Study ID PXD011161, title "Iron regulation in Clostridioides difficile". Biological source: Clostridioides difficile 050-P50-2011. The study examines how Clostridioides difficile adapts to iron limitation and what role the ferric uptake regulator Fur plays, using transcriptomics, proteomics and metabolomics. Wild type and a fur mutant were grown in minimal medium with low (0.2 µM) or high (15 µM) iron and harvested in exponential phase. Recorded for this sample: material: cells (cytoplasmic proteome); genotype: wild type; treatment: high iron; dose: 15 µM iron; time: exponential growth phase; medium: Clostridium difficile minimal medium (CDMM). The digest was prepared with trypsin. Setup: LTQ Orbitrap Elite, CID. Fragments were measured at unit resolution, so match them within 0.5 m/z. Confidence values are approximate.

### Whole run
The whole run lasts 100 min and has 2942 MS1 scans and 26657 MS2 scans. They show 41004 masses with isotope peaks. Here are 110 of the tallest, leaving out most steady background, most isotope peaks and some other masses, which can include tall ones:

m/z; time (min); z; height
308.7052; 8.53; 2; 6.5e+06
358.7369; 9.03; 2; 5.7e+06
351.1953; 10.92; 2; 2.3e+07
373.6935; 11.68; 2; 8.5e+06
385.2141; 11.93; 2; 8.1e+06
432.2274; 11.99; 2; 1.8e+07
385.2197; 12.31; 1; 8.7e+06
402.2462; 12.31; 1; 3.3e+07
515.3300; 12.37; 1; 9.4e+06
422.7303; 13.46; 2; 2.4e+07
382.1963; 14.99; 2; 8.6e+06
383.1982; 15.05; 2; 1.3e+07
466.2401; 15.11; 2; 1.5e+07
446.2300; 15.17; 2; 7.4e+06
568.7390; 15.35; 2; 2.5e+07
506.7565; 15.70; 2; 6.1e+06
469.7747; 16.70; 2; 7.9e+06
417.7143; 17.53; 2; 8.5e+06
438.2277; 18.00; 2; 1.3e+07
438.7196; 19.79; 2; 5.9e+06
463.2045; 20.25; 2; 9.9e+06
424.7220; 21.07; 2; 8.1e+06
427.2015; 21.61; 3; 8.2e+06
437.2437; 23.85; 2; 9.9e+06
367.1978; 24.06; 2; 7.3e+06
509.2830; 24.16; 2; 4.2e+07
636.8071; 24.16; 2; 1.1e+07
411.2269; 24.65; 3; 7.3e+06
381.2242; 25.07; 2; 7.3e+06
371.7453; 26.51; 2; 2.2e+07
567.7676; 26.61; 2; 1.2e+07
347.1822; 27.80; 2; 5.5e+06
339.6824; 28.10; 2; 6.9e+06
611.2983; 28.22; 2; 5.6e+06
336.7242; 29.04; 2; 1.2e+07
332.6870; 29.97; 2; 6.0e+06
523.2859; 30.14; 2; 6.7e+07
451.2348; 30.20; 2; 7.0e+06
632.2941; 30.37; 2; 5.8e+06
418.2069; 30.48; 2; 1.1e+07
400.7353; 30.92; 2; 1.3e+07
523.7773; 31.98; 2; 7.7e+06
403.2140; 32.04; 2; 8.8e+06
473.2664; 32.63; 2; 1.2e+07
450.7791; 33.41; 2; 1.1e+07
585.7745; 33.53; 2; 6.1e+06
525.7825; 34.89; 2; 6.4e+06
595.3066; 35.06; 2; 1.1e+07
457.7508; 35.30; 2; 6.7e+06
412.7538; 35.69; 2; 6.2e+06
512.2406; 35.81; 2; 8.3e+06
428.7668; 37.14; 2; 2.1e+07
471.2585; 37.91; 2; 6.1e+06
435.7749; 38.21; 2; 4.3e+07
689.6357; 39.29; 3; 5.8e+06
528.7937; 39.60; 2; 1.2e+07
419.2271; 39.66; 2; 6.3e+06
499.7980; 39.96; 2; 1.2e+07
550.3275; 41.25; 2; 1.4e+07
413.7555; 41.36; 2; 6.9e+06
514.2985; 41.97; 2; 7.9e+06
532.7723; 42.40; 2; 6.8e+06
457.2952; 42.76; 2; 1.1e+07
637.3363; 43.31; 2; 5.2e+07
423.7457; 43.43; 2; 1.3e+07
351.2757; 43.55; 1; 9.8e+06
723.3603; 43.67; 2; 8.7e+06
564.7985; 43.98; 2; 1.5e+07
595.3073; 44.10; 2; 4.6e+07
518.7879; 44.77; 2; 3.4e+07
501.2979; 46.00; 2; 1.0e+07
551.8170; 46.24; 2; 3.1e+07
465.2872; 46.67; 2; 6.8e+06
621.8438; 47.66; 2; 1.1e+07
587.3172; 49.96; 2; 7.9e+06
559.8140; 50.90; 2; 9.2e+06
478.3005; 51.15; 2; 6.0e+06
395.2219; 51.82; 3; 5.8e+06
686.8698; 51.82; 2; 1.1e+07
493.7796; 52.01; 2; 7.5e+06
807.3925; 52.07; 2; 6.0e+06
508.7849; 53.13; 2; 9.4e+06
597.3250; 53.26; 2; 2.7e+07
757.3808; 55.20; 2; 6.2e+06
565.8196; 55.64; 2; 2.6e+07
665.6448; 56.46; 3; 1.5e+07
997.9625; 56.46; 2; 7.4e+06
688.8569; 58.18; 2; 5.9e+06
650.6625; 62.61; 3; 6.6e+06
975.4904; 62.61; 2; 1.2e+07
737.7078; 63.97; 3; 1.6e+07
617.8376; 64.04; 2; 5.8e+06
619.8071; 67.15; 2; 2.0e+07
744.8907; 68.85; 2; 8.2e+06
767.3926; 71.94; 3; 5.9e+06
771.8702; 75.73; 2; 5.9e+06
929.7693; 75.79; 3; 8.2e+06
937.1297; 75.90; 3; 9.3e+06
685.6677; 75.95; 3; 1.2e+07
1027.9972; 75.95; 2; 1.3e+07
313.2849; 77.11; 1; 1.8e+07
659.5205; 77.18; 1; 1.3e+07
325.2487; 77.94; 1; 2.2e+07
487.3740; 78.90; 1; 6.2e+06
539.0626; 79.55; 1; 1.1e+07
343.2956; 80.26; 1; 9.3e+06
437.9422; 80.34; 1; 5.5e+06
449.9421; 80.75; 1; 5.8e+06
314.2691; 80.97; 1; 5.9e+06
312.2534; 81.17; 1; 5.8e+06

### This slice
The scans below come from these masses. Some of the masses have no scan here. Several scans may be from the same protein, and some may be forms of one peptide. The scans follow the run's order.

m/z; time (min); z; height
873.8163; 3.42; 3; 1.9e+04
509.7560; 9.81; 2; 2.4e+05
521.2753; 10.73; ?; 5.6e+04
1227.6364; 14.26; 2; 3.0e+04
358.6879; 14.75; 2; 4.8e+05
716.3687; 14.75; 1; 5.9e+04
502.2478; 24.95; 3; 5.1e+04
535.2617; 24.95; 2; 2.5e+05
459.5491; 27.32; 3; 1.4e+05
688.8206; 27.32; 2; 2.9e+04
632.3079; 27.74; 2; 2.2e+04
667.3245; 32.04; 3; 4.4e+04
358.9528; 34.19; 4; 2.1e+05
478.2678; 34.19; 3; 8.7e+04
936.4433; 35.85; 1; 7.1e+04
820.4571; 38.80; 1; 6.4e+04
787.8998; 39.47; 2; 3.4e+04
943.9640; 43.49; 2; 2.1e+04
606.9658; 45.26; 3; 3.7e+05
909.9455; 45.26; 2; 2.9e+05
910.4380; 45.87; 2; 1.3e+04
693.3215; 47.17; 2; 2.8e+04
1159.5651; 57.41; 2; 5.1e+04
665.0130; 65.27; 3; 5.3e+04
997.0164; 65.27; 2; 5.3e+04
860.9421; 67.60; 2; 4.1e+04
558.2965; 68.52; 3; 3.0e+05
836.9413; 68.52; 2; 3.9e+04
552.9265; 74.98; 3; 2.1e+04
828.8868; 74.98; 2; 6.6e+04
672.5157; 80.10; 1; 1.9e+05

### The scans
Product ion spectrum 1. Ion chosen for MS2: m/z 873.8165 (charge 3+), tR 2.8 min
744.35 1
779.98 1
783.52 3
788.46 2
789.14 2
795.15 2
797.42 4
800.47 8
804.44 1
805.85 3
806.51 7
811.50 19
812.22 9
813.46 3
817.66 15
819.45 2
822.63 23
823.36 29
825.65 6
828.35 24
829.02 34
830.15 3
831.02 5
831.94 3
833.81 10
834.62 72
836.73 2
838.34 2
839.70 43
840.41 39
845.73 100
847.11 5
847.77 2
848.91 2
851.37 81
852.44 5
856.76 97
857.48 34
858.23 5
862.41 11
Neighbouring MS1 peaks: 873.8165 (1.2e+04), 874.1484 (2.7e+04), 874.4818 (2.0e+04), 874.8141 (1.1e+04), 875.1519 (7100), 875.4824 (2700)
Proposed sequence: none found

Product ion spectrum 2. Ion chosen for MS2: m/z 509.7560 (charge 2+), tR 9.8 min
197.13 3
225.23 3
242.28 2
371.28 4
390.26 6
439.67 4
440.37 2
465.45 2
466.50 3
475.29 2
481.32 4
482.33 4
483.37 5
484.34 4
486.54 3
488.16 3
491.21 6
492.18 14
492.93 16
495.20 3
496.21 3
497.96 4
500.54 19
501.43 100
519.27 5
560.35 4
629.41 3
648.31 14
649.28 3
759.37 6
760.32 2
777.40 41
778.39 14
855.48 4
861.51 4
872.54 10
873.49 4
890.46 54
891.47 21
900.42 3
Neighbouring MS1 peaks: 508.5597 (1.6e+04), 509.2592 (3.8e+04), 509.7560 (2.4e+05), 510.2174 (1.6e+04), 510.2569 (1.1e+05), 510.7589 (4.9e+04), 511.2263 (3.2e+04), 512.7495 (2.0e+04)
Proposed sequence: KLEEENEK [firm, 99%]
From: Cell shape-determining protein MreC (mreC, Q18B04)
Identified fragments:
y3: 390.26
y4: 519.27
y5: 648.31
y6: 777.40
y7: 890.46
b2: 242.28
b3: 371.28
b5: 629.41
b7: 872.54
y6-18: 759.37
b2-17: 225.23
b4-17: 483.37
b7-17: 855.48
y5 iso1: 649.28
y6 iso1: 778.39
y7 iso1: 891.47

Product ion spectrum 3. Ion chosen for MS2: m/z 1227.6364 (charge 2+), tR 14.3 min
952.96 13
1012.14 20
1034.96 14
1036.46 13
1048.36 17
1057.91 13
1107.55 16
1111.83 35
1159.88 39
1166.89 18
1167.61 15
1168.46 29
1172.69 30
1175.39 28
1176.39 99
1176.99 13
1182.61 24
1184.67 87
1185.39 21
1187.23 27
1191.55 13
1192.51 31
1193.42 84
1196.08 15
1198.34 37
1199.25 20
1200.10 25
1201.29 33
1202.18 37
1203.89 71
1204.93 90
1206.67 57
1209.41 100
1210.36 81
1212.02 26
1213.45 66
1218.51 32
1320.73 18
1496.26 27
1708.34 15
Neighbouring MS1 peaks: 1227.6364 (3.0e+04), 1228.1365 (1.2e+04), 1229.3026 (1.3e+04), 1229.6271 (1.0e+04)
Proposed sequence: no peptide assigned

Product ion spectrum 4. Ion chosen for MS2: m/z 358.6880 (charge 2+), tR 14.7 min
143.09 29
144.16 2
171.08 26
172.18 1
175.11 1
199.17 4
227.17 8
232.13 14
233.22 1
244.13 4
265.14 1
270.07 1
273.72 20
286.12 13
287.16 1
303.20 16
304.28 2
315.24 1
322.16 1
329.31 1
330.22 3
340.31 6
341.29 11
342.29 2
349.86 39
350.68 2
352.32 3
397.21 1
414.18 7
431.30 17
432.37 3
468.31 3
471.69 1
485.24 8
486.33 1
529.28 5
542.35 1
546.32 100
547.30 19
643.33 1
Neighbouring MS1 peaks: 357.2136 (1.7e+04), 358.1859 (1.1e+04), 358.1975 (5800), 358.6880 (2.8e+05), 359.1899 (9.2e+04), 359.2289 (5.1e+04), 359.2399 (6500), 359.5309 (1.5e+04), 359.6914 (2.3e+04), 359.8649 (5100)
Proposed sequence: GLDQAGR [firm, 99%]
From: Flagellin (fliC, Q18CX7)
Identified fragments:
y2: 232.13
y3: 303.20
y4: 431.30
y5: 546.32
y5^2: 273.72
y6^2: 330.22
b2: 171.08
b3: 286.12
b5: 485.24
y5-17: 529.28
b5-17: 468.31
a2: 143.09
prec-18^2: 349.86
y4 iso1: 432.37
b5 iso1: 486.33
y5 iso1: 547.30

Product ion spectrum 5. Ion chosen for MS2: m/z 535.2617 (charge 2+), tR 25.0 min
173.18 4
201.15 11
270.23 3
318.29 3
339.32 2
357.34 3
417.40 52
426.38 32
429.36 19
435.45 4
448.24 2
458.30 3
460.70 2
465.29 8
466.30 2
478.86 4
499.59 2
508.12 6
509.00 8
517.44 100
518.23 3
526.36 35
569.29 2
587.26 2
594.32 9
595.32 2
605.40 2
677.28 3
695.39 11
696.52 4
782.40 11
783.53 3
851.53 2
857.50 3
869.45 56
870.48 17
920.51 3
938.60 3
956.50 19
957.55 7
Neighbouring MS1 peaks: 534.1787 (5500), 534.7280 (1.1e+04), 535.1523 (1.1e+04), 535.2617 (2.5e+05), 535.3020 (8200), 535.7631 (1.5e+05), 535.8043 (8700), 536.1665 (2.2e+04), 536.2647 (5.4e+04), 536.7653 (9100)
Proposed sequence: ISSSTEFNGK [firm, 99%]
From: Flagellin (fliC, Q18CX7)
Identified fragments:
y3: 318.29
y4: 465.29
y5: 594.32
y6: 695.39
y7: 782.40
y8: 869.45
y8^2: 435.45
y9: 956.50
y9^2: 478.86
b2: 201.15
b6: 605.40
y6-18: 677.28
y6-18^2: 339.32
y8-18: 851.53
y8-18^2: 426.38
y9-18: 938.60
b3-18: 270.23
b4-18: 357.34
b5-18: 458.30
b6-18: 587.26
a2: 173.18
prec-18^2: 526.36
y4 iso1: 466.30
y5 iso1: 595.32
y6 iso1: 696.52
y7 iso1: 783.53
y8 iso1: 870.48
y9 iso1: 957.55

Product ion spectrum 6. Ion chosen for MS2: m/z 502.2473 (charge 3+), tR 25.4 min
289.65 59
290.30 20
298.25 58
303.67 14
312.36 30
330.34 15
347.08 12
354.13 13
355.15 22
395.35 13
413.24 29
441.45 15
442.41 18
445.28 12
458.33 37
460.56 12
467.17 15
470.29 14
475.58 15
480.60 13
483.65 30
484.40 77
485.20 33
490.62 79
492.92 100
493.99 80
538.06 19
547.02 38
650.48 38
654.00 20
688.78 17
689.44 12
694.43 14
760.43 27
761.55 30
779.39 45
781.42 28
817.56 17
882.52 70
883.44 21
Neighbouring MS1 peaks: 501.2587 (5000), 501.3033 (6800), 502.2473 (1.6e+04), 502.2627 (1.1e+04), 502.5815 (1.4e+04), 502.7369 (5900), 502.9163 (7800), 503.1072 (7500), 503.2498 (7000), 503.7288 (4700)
Proposed sequence: KFHPITSSDESEK [firm, 98%]
From: Magnesium transport protein MgtC (sapB_3, A0A9X8RME9)
Identified fragments:
y6: 694.43
y7: 781.42
y8: 882.52
y10^2: 547.02
y12^2: 688.78
b3: 413.24
b5^2: 312.36
b3-18: 395.35
y8 iso1: 883.44

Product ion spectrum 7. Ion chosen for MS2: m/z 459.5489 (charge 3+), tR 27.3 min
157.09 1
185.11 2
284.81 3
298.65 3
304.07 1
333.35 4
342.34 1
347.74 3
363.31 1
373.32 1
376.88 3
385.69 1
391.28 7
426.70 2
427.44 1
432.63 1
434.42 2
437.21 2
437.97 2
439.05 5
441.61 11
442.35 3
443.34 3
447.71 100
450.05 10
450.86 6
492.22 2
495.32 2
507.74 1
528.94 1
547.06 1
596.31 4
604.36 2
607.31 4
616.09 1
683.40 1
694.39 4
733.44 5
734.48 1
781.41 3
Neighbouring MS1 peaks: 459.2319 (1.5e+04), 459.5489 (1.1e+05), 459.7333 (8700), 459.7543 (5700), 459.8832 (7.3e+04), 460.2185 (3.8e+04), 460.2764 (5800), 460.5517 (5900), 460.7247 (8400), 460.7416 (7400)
Proposed sequence: FHPITSSDESEK [firm, 99%]
From: Magnesium transport protein MgtC (sapB_3, A0A9X8RME9)
Identified fragments:
y4: 492.22
y5: 607.31
y6: 694.39
y6^2: 347.74
y7: 781.41
y7^2: 391.28
y8^2: 441.61
b4: 495.32
b5: 596.31
b8^2: 443.34
b6-18^2: 333.35
b7-18^2: 376.88

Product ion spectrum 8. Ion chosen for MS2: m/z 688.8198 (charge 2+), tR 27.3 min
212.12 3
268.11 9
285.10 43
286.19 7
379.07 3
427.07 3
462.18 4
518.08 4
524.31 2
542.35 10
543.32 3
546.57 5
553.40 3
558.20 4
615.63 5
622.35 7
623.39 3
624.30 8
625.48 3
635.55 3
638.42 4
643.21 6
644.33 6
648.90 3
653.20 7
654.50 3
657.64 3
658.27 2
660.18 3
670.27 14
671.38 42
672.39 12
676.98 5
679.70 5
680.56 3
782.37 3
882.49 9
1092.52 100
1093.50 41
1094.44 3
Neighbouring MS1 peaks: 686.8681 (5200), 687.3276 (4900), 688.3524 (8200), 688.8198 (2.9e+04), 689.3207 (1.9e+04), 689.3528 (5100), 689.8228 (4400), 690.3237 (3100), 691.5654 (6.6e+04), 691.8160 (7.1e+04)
Proposed sequence: FHPITSSDESEK [good, 90%]
From: Magnesium transport protein MgtC (sapB_3, A0A9X8RME9)
Identified fragments:
y8: 882.49
y10: 1092.52
b2: 285.10
b2-17: 268.11
b10-18^2: 542.35
y10 iso1: 1093.50

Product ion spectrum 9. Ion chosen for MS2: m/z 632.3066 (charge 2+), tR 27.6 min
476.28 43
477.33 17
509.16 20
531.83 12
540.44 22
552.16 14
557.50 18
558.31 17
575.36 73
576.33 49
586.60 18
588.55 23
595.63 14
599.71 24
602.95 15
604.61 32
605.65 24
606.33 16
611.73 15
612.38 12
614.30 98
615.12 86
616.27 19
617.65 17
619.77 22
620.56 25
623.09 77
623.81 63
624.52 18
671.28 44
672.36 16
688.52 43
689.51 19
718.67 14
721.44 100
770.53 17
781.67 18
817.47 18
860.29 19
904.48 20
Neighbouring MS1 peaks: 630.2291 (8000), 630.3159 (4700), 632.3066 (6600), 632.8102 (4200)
Proposed sequence: ETESEIVNNTK [firm, 99%]
From: Sodium:phosphate symporter (SAMEA1710456_02884, A0AAX3H2G0)
Identified fragments:
y4: 476.28
y5: 575.36
y6: 688.52
y7: 817.47
y8: 904.48
prec-18^2: 623.09
y4 iso1: 477.33

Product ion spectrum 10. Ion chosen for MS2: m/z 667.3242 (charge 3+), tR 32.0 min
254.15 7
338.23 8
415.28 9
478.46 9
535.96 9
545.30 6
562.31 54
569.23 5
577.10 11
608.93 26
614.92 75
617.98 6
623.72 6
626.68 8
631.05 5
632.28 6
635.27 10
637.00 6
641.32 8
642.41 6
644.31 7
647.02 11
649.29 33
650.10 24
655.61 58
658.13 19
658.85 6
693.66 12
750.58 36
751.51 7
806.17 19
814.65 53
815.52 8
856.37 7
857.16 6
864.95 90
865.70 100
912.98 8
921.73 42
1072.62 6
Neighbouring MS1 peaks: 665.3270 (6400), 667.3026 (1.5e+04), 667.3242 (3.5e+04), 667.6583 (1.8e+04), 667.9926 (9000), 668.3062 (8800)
Proposed sequence: GTITQNTTLDNKDSYNSK [firm, 99%]
From: Cell shape-determining protein MreC (mreC, Q18B04)
Identified fragments:
y8^2: 478.46
y9^2: 535.96
y12^2: 693.66
y13^2: 750.58
y14^2: 814.65
y15^2: 864.95
y15^3: 577.10
y16^2: 921.73
y16^3: 614.92
b12^2: 644.31
b3-18: 254.15
b12-18^2: 635.27

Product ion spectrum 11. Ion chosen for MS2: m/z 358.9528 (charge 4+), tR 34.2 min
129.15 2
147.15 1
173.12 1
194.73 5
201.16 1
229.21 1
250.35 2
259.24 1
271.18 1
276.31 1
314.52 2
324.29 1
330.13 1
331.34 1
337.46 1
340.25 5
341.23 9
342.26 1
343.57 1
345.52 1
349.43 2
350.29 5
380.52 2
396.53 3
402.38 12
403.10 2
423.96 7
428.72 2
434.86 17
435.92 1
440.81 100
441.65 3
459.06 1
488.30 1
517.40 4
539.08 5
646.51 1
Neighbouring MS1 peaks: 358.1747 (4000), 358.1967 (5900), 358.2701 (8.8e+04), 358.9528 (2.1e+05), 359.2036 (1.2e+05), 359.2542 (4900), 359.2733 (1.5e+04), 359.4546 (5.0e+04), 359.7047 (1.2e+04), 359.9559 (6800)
Proposed sequence: LDKTESLEELKK [firm, 99%]
From: Cell shape-determining protein MreC (mreC, Q18B04)
Identified fragments:
y3^2: 194.73
y4: 517.40
y6^2: 380.52
y7^2: 423.96
y9^2: 539.08
y10^3: 402.38
y11^3: 440.81
y11-18^3: 434.86
b3-17: 340.25

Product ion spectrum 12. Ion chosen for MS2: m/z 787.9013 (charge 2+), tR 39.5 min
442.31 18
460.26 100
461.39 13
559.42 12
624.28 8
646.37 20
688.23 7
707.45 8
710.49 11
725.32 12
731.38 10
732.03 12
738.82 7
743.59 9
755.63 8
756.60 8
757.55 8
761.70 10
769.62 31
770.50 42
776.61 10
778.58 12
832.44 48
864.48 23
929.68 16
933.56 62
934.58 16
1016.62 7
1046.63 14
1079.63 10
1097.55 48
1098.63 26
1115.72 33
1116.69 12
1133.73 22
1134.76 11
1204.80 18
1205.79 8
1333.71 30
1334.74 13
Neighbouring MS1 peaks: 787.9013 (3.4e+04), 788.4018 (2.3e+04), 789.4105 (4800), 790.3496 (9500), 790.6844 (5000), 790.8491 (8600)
Proposed sequence: IQEASLTGESVPSEK [firm, 99%]
From: P-type Ca(2+) transporter (yloB, A0AAX3GWL9)
Identified fragments:
y4: 460.26
y5: 559.42
y6: 646.37
y8: 832.44
y9: 933.56
y10: 1046.63
y11: 1133.73
y12: 1204.80
y13: 1333.71
y14^2: 731.38
b4: 442.31
b7: 743.59
b9: 929.68
b10: 1016.62
b11: 1115.72
b6-18: 624.28
b11-18: 1097.55
y4 iso1: 461.39
y9 iso1: 934.58
b11 iso1: 1116.69
y11 iso1: 1134.76
y12 iso1: 1205.79
y13 iso1: 1334.74

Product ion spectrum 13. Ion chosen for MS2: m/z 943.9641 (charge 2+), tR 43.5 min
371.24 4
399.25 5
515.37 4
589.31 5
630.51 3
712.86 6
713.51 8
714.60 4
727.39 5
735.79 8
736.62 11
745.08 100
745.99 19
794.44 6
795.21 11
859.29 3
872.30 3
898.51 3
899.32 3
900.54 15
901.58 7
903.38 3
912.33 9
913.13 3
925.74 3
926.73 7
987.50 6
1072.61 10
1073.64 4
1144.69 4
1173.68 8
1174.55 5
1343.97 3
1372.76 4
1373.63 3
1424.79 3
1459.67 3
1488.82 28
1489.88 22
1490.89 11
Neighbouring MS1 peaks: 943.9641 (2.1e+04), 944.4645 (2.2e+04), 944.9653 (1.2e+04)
Proposed sequence: IGEVPAM[+15.9949]TGDGVNDSPALK [firm, 99%]
From: P-type Ca(2+) transporter (yloB, A0AAX3GWL9)
Identified fragments:
y5: 515.37
y6: 630.51
y9: 900.54
y11: 1072.61
y12: 1173.68
y15: 1488.82
y15^2: 745.08
y16^2: 794.44
b4: 399.25
b10: 987.50
b14: 1372.76
b15: 1459.67
y7-17: 727.39
a4: 371.24
y9 iso1: 901.58
y11 iso1: 1073.64
y12 iso1: 1174.55
y15 iso1: 1489.88

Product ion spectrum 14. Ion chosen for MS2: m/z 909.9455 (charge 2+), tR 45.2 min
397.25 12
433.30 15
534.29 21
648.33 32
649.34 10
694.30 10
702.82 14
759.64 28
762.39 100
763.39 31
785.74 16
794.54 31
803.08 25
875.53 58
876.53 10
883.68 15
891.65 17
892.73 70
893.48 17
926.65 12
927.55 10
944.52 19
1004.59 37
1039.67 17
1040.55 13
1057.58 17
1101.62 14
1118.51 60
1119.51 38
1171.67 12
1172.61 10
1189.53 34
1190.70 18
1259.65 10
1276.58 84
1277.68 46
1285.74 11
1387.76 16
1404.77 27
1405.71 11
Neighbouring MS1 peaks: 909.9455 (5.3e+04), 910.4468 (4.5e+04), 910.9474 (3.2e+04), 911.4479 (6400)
Proposed sequence: TLSLQSANEINNTEER [firm, 99%]
From: Flagellin (fliC, Q18CX7)
Identified fragments:
y3: 433.30
y4: 534.29
y5: 648.33
y6: 762.39
y7: 875.53
y8: 1004.59
y9: 1118.51
y10: 1189.53
y11: 1276.58
y12: 1404.77
y12^2: 702.82
y13^2: 759.64
y14^2: 803.08
b9: 944.52
b10: 1057.58
b11: 1171.67
b12: 1285.74
y11-17: 1259.65
b4-18: 397.25
b10-18: 1039.67
y5 iso1: 649.34
y6 iso1: 763.39
y7 iso1: 876.53
y9 iso1: 1119.51
b11 iso1: 1172.61
y10 iso1: 1190.70
y11 iso1: 1277.68
y12 iso1: 1405.71

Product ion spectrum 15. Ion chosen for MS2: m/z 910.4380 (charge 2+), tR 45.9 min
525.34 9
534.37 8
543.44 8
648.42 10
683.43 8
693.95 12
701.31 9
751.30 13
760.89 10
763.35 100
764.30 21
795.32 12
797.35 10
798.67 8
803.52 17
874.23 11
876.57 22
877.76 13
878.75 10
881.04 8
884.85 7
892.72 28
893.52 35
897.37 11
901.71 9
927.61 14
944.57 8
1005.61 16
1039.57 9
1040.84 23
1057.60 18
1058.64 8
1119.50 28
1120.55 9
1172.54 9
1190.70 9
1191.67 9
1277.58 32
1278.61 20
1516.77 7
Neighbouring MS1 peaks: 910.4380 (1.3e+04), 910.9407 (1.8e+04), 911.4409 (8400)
Against scan 14, this peptide measures about 0.98 Da heavier. The peaks in common include that scan's b9, b10, y4, y5 and y14^2.
Proposed sequence: TLSLQSANEIN[+0.9840]NTEER [good, 90%]; TLSLQSANEINN[+0.9840]TEER [speculative, 5%]
From: Flagellin (fliC, Q18CX7)
Identified fragments for the leading candidate:
y4: 534.37
y5: 648.42
y6: 763.35
y7: 876.57
y8: 1005.61
y9: 1119.50
y10: 1190.70
y11: 1277.58
y14^2: 803.52
b5: 543.44
b7: 701.31
b9: 944.57
b10: 1057.60
b14: 1516.77
b5-18: 525.34
b7-18: 683.43
b8-18: 797.35
b9-17: 927.61
b10-18: 1039.57
b11 or y10-18: 1172.54
prec-18^2: 901.71
y6 iso1: 764.30
y7 iso1: 877.76
b10 iso1: 1058.64
y9 iso1: 1120.55
y11 iso1: 1278.61

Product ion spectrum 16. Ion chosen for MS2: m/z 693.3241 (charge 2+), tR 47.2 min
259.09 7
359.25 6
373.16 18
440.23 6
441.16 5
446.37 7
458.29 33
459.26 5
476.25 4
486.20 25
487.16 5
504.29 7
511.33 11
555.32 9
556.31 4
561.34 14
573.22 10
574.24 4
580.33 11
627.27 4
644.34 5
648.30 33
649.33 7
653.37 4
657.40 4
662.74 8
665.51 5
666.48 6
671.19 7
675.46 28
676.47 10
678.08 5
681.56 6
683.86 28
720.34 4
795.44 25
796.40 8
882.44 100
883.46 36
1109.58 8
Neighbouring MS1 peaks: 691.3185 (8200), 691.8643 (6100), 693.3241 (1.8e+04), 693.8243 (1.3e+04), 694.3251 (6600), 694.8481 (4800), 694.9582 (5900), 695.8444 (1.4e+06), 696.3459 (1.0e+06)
Proposed sequence: EM[+15.9949]NISFSDSAIR [firm, 99%]
From: Sodium:phosphate symporter (SAMEA1710456_02884, A0AAX3H2G0)
Identified fragments:
y3: 359.25
y4: 446.37
y5: 561.34
y6: 648.30
y7: 795.44
y8: 882.44
y10: 1109.58
y10^2: 555.32
b4: 504.29
b2-18: 259.09
b3-18: 373.16
b4-18: 486.20
b5-18: 573.22
b6-18: 720.34
a4: 476.25
y6 iso1: 649.33
y7 iso1: 796.40
y8 iso1: 883.46

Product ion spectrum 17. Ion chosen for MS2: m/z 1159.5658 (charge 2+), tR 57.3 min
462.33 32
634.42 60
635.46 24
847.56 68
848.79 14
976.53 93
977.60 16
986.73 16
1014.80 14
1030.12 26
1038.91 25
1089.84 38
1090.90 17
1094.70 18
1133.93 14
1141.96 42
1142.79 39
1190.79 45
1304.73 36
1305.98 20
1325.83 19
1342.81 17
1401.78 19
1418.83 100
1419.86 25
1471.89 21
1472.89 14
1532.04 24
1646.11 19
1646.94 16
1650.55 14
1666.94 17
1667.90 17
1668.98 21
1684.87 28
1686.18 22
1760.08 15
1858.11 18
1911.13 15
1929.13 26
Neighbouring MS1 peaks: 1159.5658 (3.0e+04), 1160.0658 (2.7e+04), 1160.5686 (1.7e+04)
Proposed sequence: LESTQNNLNNTLENVTAAESR [fair, 70%]; LESTQNNLNNTIENVTAAESR [speculative, 30%]
From: Flagellin (fliC, Q18CX7)
Identified fragments for the leading candidate:
y4: 462.33
y6: 634.42
y8: 847.56
y9: 976.53
y10: 1089.84
y11: 1190.79
y12: 1304.73
y13: 1418.83
y14: 1532.04
y15: 1646.11
y16: 1760.08
y19^2: 1038.91
b9: 1014.80
b12: 1342.81
b13: 1471.89
b15: 1684.87
y13-17: 1401.78
b12-17: 1325.83
b15-18: 1666.94
b18-17: 1911.13
y6 iso1: 635.46
y9 iso1: 977.60
y10 iso1: 1090.90
y13 iso1: 1419.86
b13 iso1: 1472.89
y15 iso1: 1646.94

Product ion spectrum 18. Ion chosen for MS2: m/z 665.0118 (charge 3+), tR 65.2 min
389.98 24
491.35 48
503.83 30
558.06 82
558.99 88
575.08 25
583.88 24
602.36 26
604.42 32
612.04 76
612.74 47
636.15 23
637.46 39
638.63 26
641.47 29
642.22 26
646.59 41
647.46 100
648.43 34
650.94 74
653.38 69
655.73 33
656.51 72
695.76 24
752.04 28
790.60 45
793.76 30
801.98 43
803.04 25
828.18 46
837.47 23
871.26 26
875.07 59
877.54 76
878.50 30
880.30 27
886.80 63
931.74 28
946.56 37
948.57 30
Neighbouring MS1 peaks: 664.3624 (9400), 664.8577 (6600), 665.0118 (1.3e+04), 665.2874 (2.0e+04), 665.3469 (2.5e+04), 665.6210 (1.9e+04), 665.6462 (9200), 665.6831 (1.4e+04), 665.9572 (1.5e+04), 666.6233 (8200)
Proposed sequence: FSSGSPVNLGVASDAITSVGK [good, 90%]
From: Cell shape-determining protein MreC (mreC, Q18B04)
Identified fragments:
y5: 491.35
y6: 604.42
y8: 790.60
y9: 877.54
y10: 948.57
y19^2: 880.30
b10: 946.56
b12^2: 558.99
b13^2: 602.36
b15^2: 695.76
b16^2: 752.04
y19-18^2: 871.26
b14-18^2: 650.94
y9 iso1: 878.50

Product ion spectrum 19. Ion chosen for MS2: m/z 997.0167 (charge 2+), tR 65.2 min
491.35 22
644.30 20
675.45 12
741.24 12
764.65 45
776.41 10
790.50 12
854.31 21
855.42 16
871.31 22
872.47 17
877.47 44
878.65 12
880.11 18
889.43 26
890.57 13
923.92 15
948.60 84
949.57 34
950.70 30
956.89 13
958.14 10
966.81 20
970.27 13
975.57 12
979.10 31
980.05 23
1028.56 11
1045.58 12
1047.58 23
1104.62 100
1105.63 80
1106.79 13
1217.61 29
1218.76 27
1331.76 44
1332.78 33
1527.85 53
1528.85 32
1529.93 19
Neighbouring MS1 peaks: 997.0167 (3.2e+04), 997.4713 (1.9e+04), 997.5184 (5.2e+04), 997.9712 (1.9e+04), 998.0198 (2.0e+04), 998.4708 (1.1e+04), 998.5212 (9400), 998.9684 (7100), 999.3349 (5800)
The same neutral mass as scan 18, in a different charge state and at about the same time. Recurring here: scan 18's y5, y8, y9, y10 and y19^2.
Proposed sequence: FSSGSPVNLGVASDAITSVGK [firm, 99%]
From: Cell shape-determining protein MreC (mreC, Q18B04)
Identified fragments:
y5: 491.35
y7: 675.45
y8: 790.50
y9: 877.47
y10: 948.60
y11: 1047.58
y12: 1104.62
y13: 1217.61
y14: 1331.76
y16: 1527.85
y16^2: 764.65
y19^2: 880.11
b8: 776.41
b9: 889.43
b11: 1045.58
b7-18: 644.30
b11-17: 1028.56
y9 iso1: 878.65
b9 iso1: 890.57
y10 iso1: 949.57
y12 iso1: 1105.63
y13 iso1: 1218.76
y14 iso1: 1332.78
y16 iso1: 1528.85

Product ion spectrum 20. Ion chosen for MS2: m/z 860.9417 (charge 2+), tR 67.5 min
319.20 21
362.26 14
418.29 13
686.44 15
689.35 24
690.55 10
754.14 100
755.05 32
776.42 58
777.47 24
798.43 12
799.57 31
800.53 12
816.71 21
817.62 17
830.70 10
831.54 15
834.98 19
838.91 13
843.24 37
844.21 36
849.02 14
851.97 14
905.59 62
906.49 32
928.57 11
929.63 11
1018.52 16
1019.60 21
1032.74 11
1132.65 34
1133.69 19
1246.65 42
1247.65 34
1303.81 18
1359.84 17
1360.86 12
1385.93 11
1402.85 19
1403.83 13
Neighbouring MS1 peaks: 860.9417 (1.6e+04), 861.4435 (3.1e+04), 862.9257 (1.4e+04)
Proposed sequence: TLFLNNLESGDVVGDK [firm, 99%]
From: Magnesium transport protein MgtC (sapB_3, A0A9X8RME9)
Identified fragments:
y3: 319.20
y4: 418.29
y7: 689.35
y8: 776.42
y9: 905.59
y10: 1018.52
y11: 1132.65
y12: 1246.65
y13: 1359.84
y14^2: 754.14
b3: 362.26
b7: 816.71
b9: 1032.74
b12: 1303.81
b13: 1402.85
b6-17: 686.44
b7-18: 798.43
b7-17: 799.57
b8-17: 928.57
b13-17: 1385.93
prec-18^2: 851.97
y7 iso1: 690.55
y8 iso1: 777.47
b7-17 iso1: 800.53
y9 iso1: 906.49
y11 iso1: 1133.69
y12 iso1: 1247.65
y13 iso1: 1360.86
b13 iso1: 1403.83

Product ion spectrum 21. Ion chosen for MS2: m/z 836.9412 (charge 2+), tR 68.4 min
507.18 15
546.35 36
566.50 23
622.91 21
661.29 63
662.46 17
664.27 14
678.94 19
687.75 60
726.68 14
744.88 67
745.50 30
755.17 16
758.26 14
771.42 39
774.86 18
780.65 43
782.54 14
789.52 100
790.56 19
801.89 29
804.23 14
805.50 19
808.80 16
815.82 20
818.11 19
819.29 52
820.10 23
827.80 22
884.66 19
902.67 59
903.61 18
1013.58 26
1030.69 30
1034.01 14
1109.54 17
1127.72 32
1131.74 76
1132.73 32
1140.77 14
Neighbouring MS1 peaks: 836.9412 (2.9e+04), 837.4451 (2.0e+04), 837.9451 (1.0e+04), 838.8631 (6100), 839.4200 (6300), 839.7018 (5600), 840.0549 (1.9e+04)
Proposed sequence: IADELTQLKDEIER [firm, 99%]
From: Flagellin (fliC, Q18CX7)
Identified fragments:
y4: 546.35
y5: 661.29
y6: 789.52
y7: 902.67
y8: 1030.69
y9: 1131.74
y9^2: 566.50
y10^2: 622.91
y11^2: 687.75
y12^2: 744.88
y13^2: 780.65
b7: 771.42
b8: 884.66
b10: 1127.72
y8-17: 1013.58
y5 iso1: 662.46
y6 iso1: 790.56
y7 iso1: 903.61
y9 iso1: 1132.73

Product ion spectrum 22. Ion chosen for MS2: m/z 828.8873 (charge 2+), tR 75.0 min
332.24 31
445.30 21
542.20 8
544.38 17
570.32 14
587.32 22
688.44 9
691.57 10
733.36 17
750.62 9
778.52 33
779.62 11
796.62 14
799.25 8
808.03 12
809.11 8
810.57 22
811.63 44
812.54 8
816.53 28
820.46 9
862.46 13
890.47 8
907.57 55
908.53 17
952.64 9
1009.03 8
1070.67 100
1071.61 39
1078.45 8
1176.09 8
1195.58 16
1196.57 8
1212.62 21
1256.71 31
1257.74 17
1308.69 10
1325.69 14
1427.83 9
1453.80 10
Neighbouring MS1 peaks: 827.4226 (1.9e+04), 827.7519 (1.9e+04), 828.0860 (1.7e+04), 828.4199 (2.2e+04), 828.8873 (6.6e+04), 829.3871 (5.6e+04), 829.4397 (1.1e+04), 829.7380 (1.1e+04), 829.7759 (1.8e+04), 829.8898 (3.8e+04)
Proposed sequence: NDGNWYESFVIGAGK [firm, 99%]
From: Cell shape-determining protein MreC (mreC, Q18B04)
Identified fragments:
y4: 332.24
y5: 445.30
y6: 544.38
y7: 691.57
y8: 778.52
y9: 907.57
y10: 1070.67
y11: 1256.71
y13: 1427.83
b5: 587.32
b10: 1212.62
b11: 1325.69
b13: 1453.80
y9-17: 890.47
b5-17: 570.32
b6-17: 733.36
b7-17: 862.46
b10-17: 1195.58
b11-17: 1308.69
y8 iso1: 779.62
y9 iso1: 908.53
y10 iso1: 1071.61
b10-17 iso1: 1196.57
y11 iso1: 1257.74

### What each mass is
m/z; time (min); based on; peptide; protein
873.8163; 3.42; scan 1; unassigned; -
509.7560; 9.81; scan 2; KLEEENEK; mreC
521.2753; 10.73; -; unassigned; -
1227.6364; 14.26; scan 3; unassigned; -
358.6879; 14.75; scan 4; GLDQAGR; fliC
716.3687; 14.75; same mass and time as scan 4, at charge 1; GLDQAGR; fliC
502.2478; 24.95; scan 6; KFHPITSSDESEK; Magnesium transport protein MgtC (A0A9X8RME9)
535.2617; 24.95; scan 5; ISSSTEFNGK; fliC
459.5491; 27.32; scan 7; FHPITSSDESEK; Magnesium transport protein MgtC (A0A9X8RME9)
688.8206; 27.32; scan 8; FHPITSSDESEK; Magnesium transport protein MgtC (A0A9X8RME9)
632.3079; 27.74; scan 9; ETESEIVNNTK; Sodium:phosphate symporter (A0AAX3H2G0)
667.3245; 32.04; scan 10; GTITQNTTLDNKDSYNSK; mreC
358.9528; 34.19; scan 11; LDKTESLEELKK; mreC
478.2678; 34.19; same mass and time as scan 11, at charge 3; LDKTESLEELKK; mreC
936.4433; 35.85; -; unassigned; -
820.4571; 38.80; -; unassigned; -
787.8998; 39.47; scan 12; IQEASLTGESVPSEK; yloB
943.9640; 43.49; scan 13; IGEVPAM[+15.9949]TGDGVNDSPALK; yloB
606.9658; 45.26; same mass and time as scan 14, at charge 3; TLSLQSANEINNTEER; fliC
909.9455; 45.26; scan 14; TLSLQSANEINNTEER; fliC
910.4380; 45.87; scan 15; TLSLQSANEIN[+0.9840]NTEER (site uncertain); fliC
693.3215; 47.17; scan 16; EM[+15.9949]NISFSDSAIR; Sodium:phosphate symporter (A0AAX3H2G0)
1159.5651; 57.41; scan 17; LESTQNNLNNTLENVTAAESR (I or L uncertain); fliC
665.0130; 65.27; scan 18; FSSGSPVNLGVASDAITSVGK; mreC
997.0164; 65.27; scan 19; FSSGSPVNLGVASDAITSVGK; mreC
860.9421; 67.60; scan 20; TLFLNNLESGDVVGDK; Magnesium transport protein MgtC (A0A9X8RME9)
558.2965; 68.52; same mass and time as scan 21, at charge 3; IADELTQLKDEIER; fliC
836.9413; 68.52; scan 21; IADELTQLKDEIER; fliC
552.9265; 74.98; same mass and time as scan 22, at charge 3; NDGNWYESFVIGAGK; mreC
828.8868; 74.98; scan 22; NDGNWYESFVIGAGK; mreC
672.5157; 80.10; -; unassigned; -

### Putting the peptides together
- Scans 2, 10, 11, 18, 19 and 22: 5 peptides of Cell shape-determining protein MreC (mreC, Q18B04). These scans cover residues 42-62, 90-97, 109-120, 142-156 and 208-225 of its 299 residues.
- Scans 4, 5, 14, 15, 17 and 21: 5 peptides of Flagellin (fliC, Q18CX7). These scans cover residues 58-64, 92-107, 110-133 and 228-248 of its 290 residues.
- Scans 6, 7, 8 and 20: 3 peptides of Magnesium transport protein MgtC (sapB_3, A0A9X8RME9). These scans cover residues 131-143 and 171-186 of its 225 residues.
- Scans 9 and 16: 2 peptides of Sodium:phosphate symporter (SAMEA1710456_02884, A0AAX3H2G0). These scans cover residues 311-321 and 434-445 of its 539 residues.
- Scans 12 and 13: 2 peptides of P-type Ca(2+) transporter (yloB, A0AAX3GWL9). These scans cover residues 165-179 and 617-635 of its 886 residues.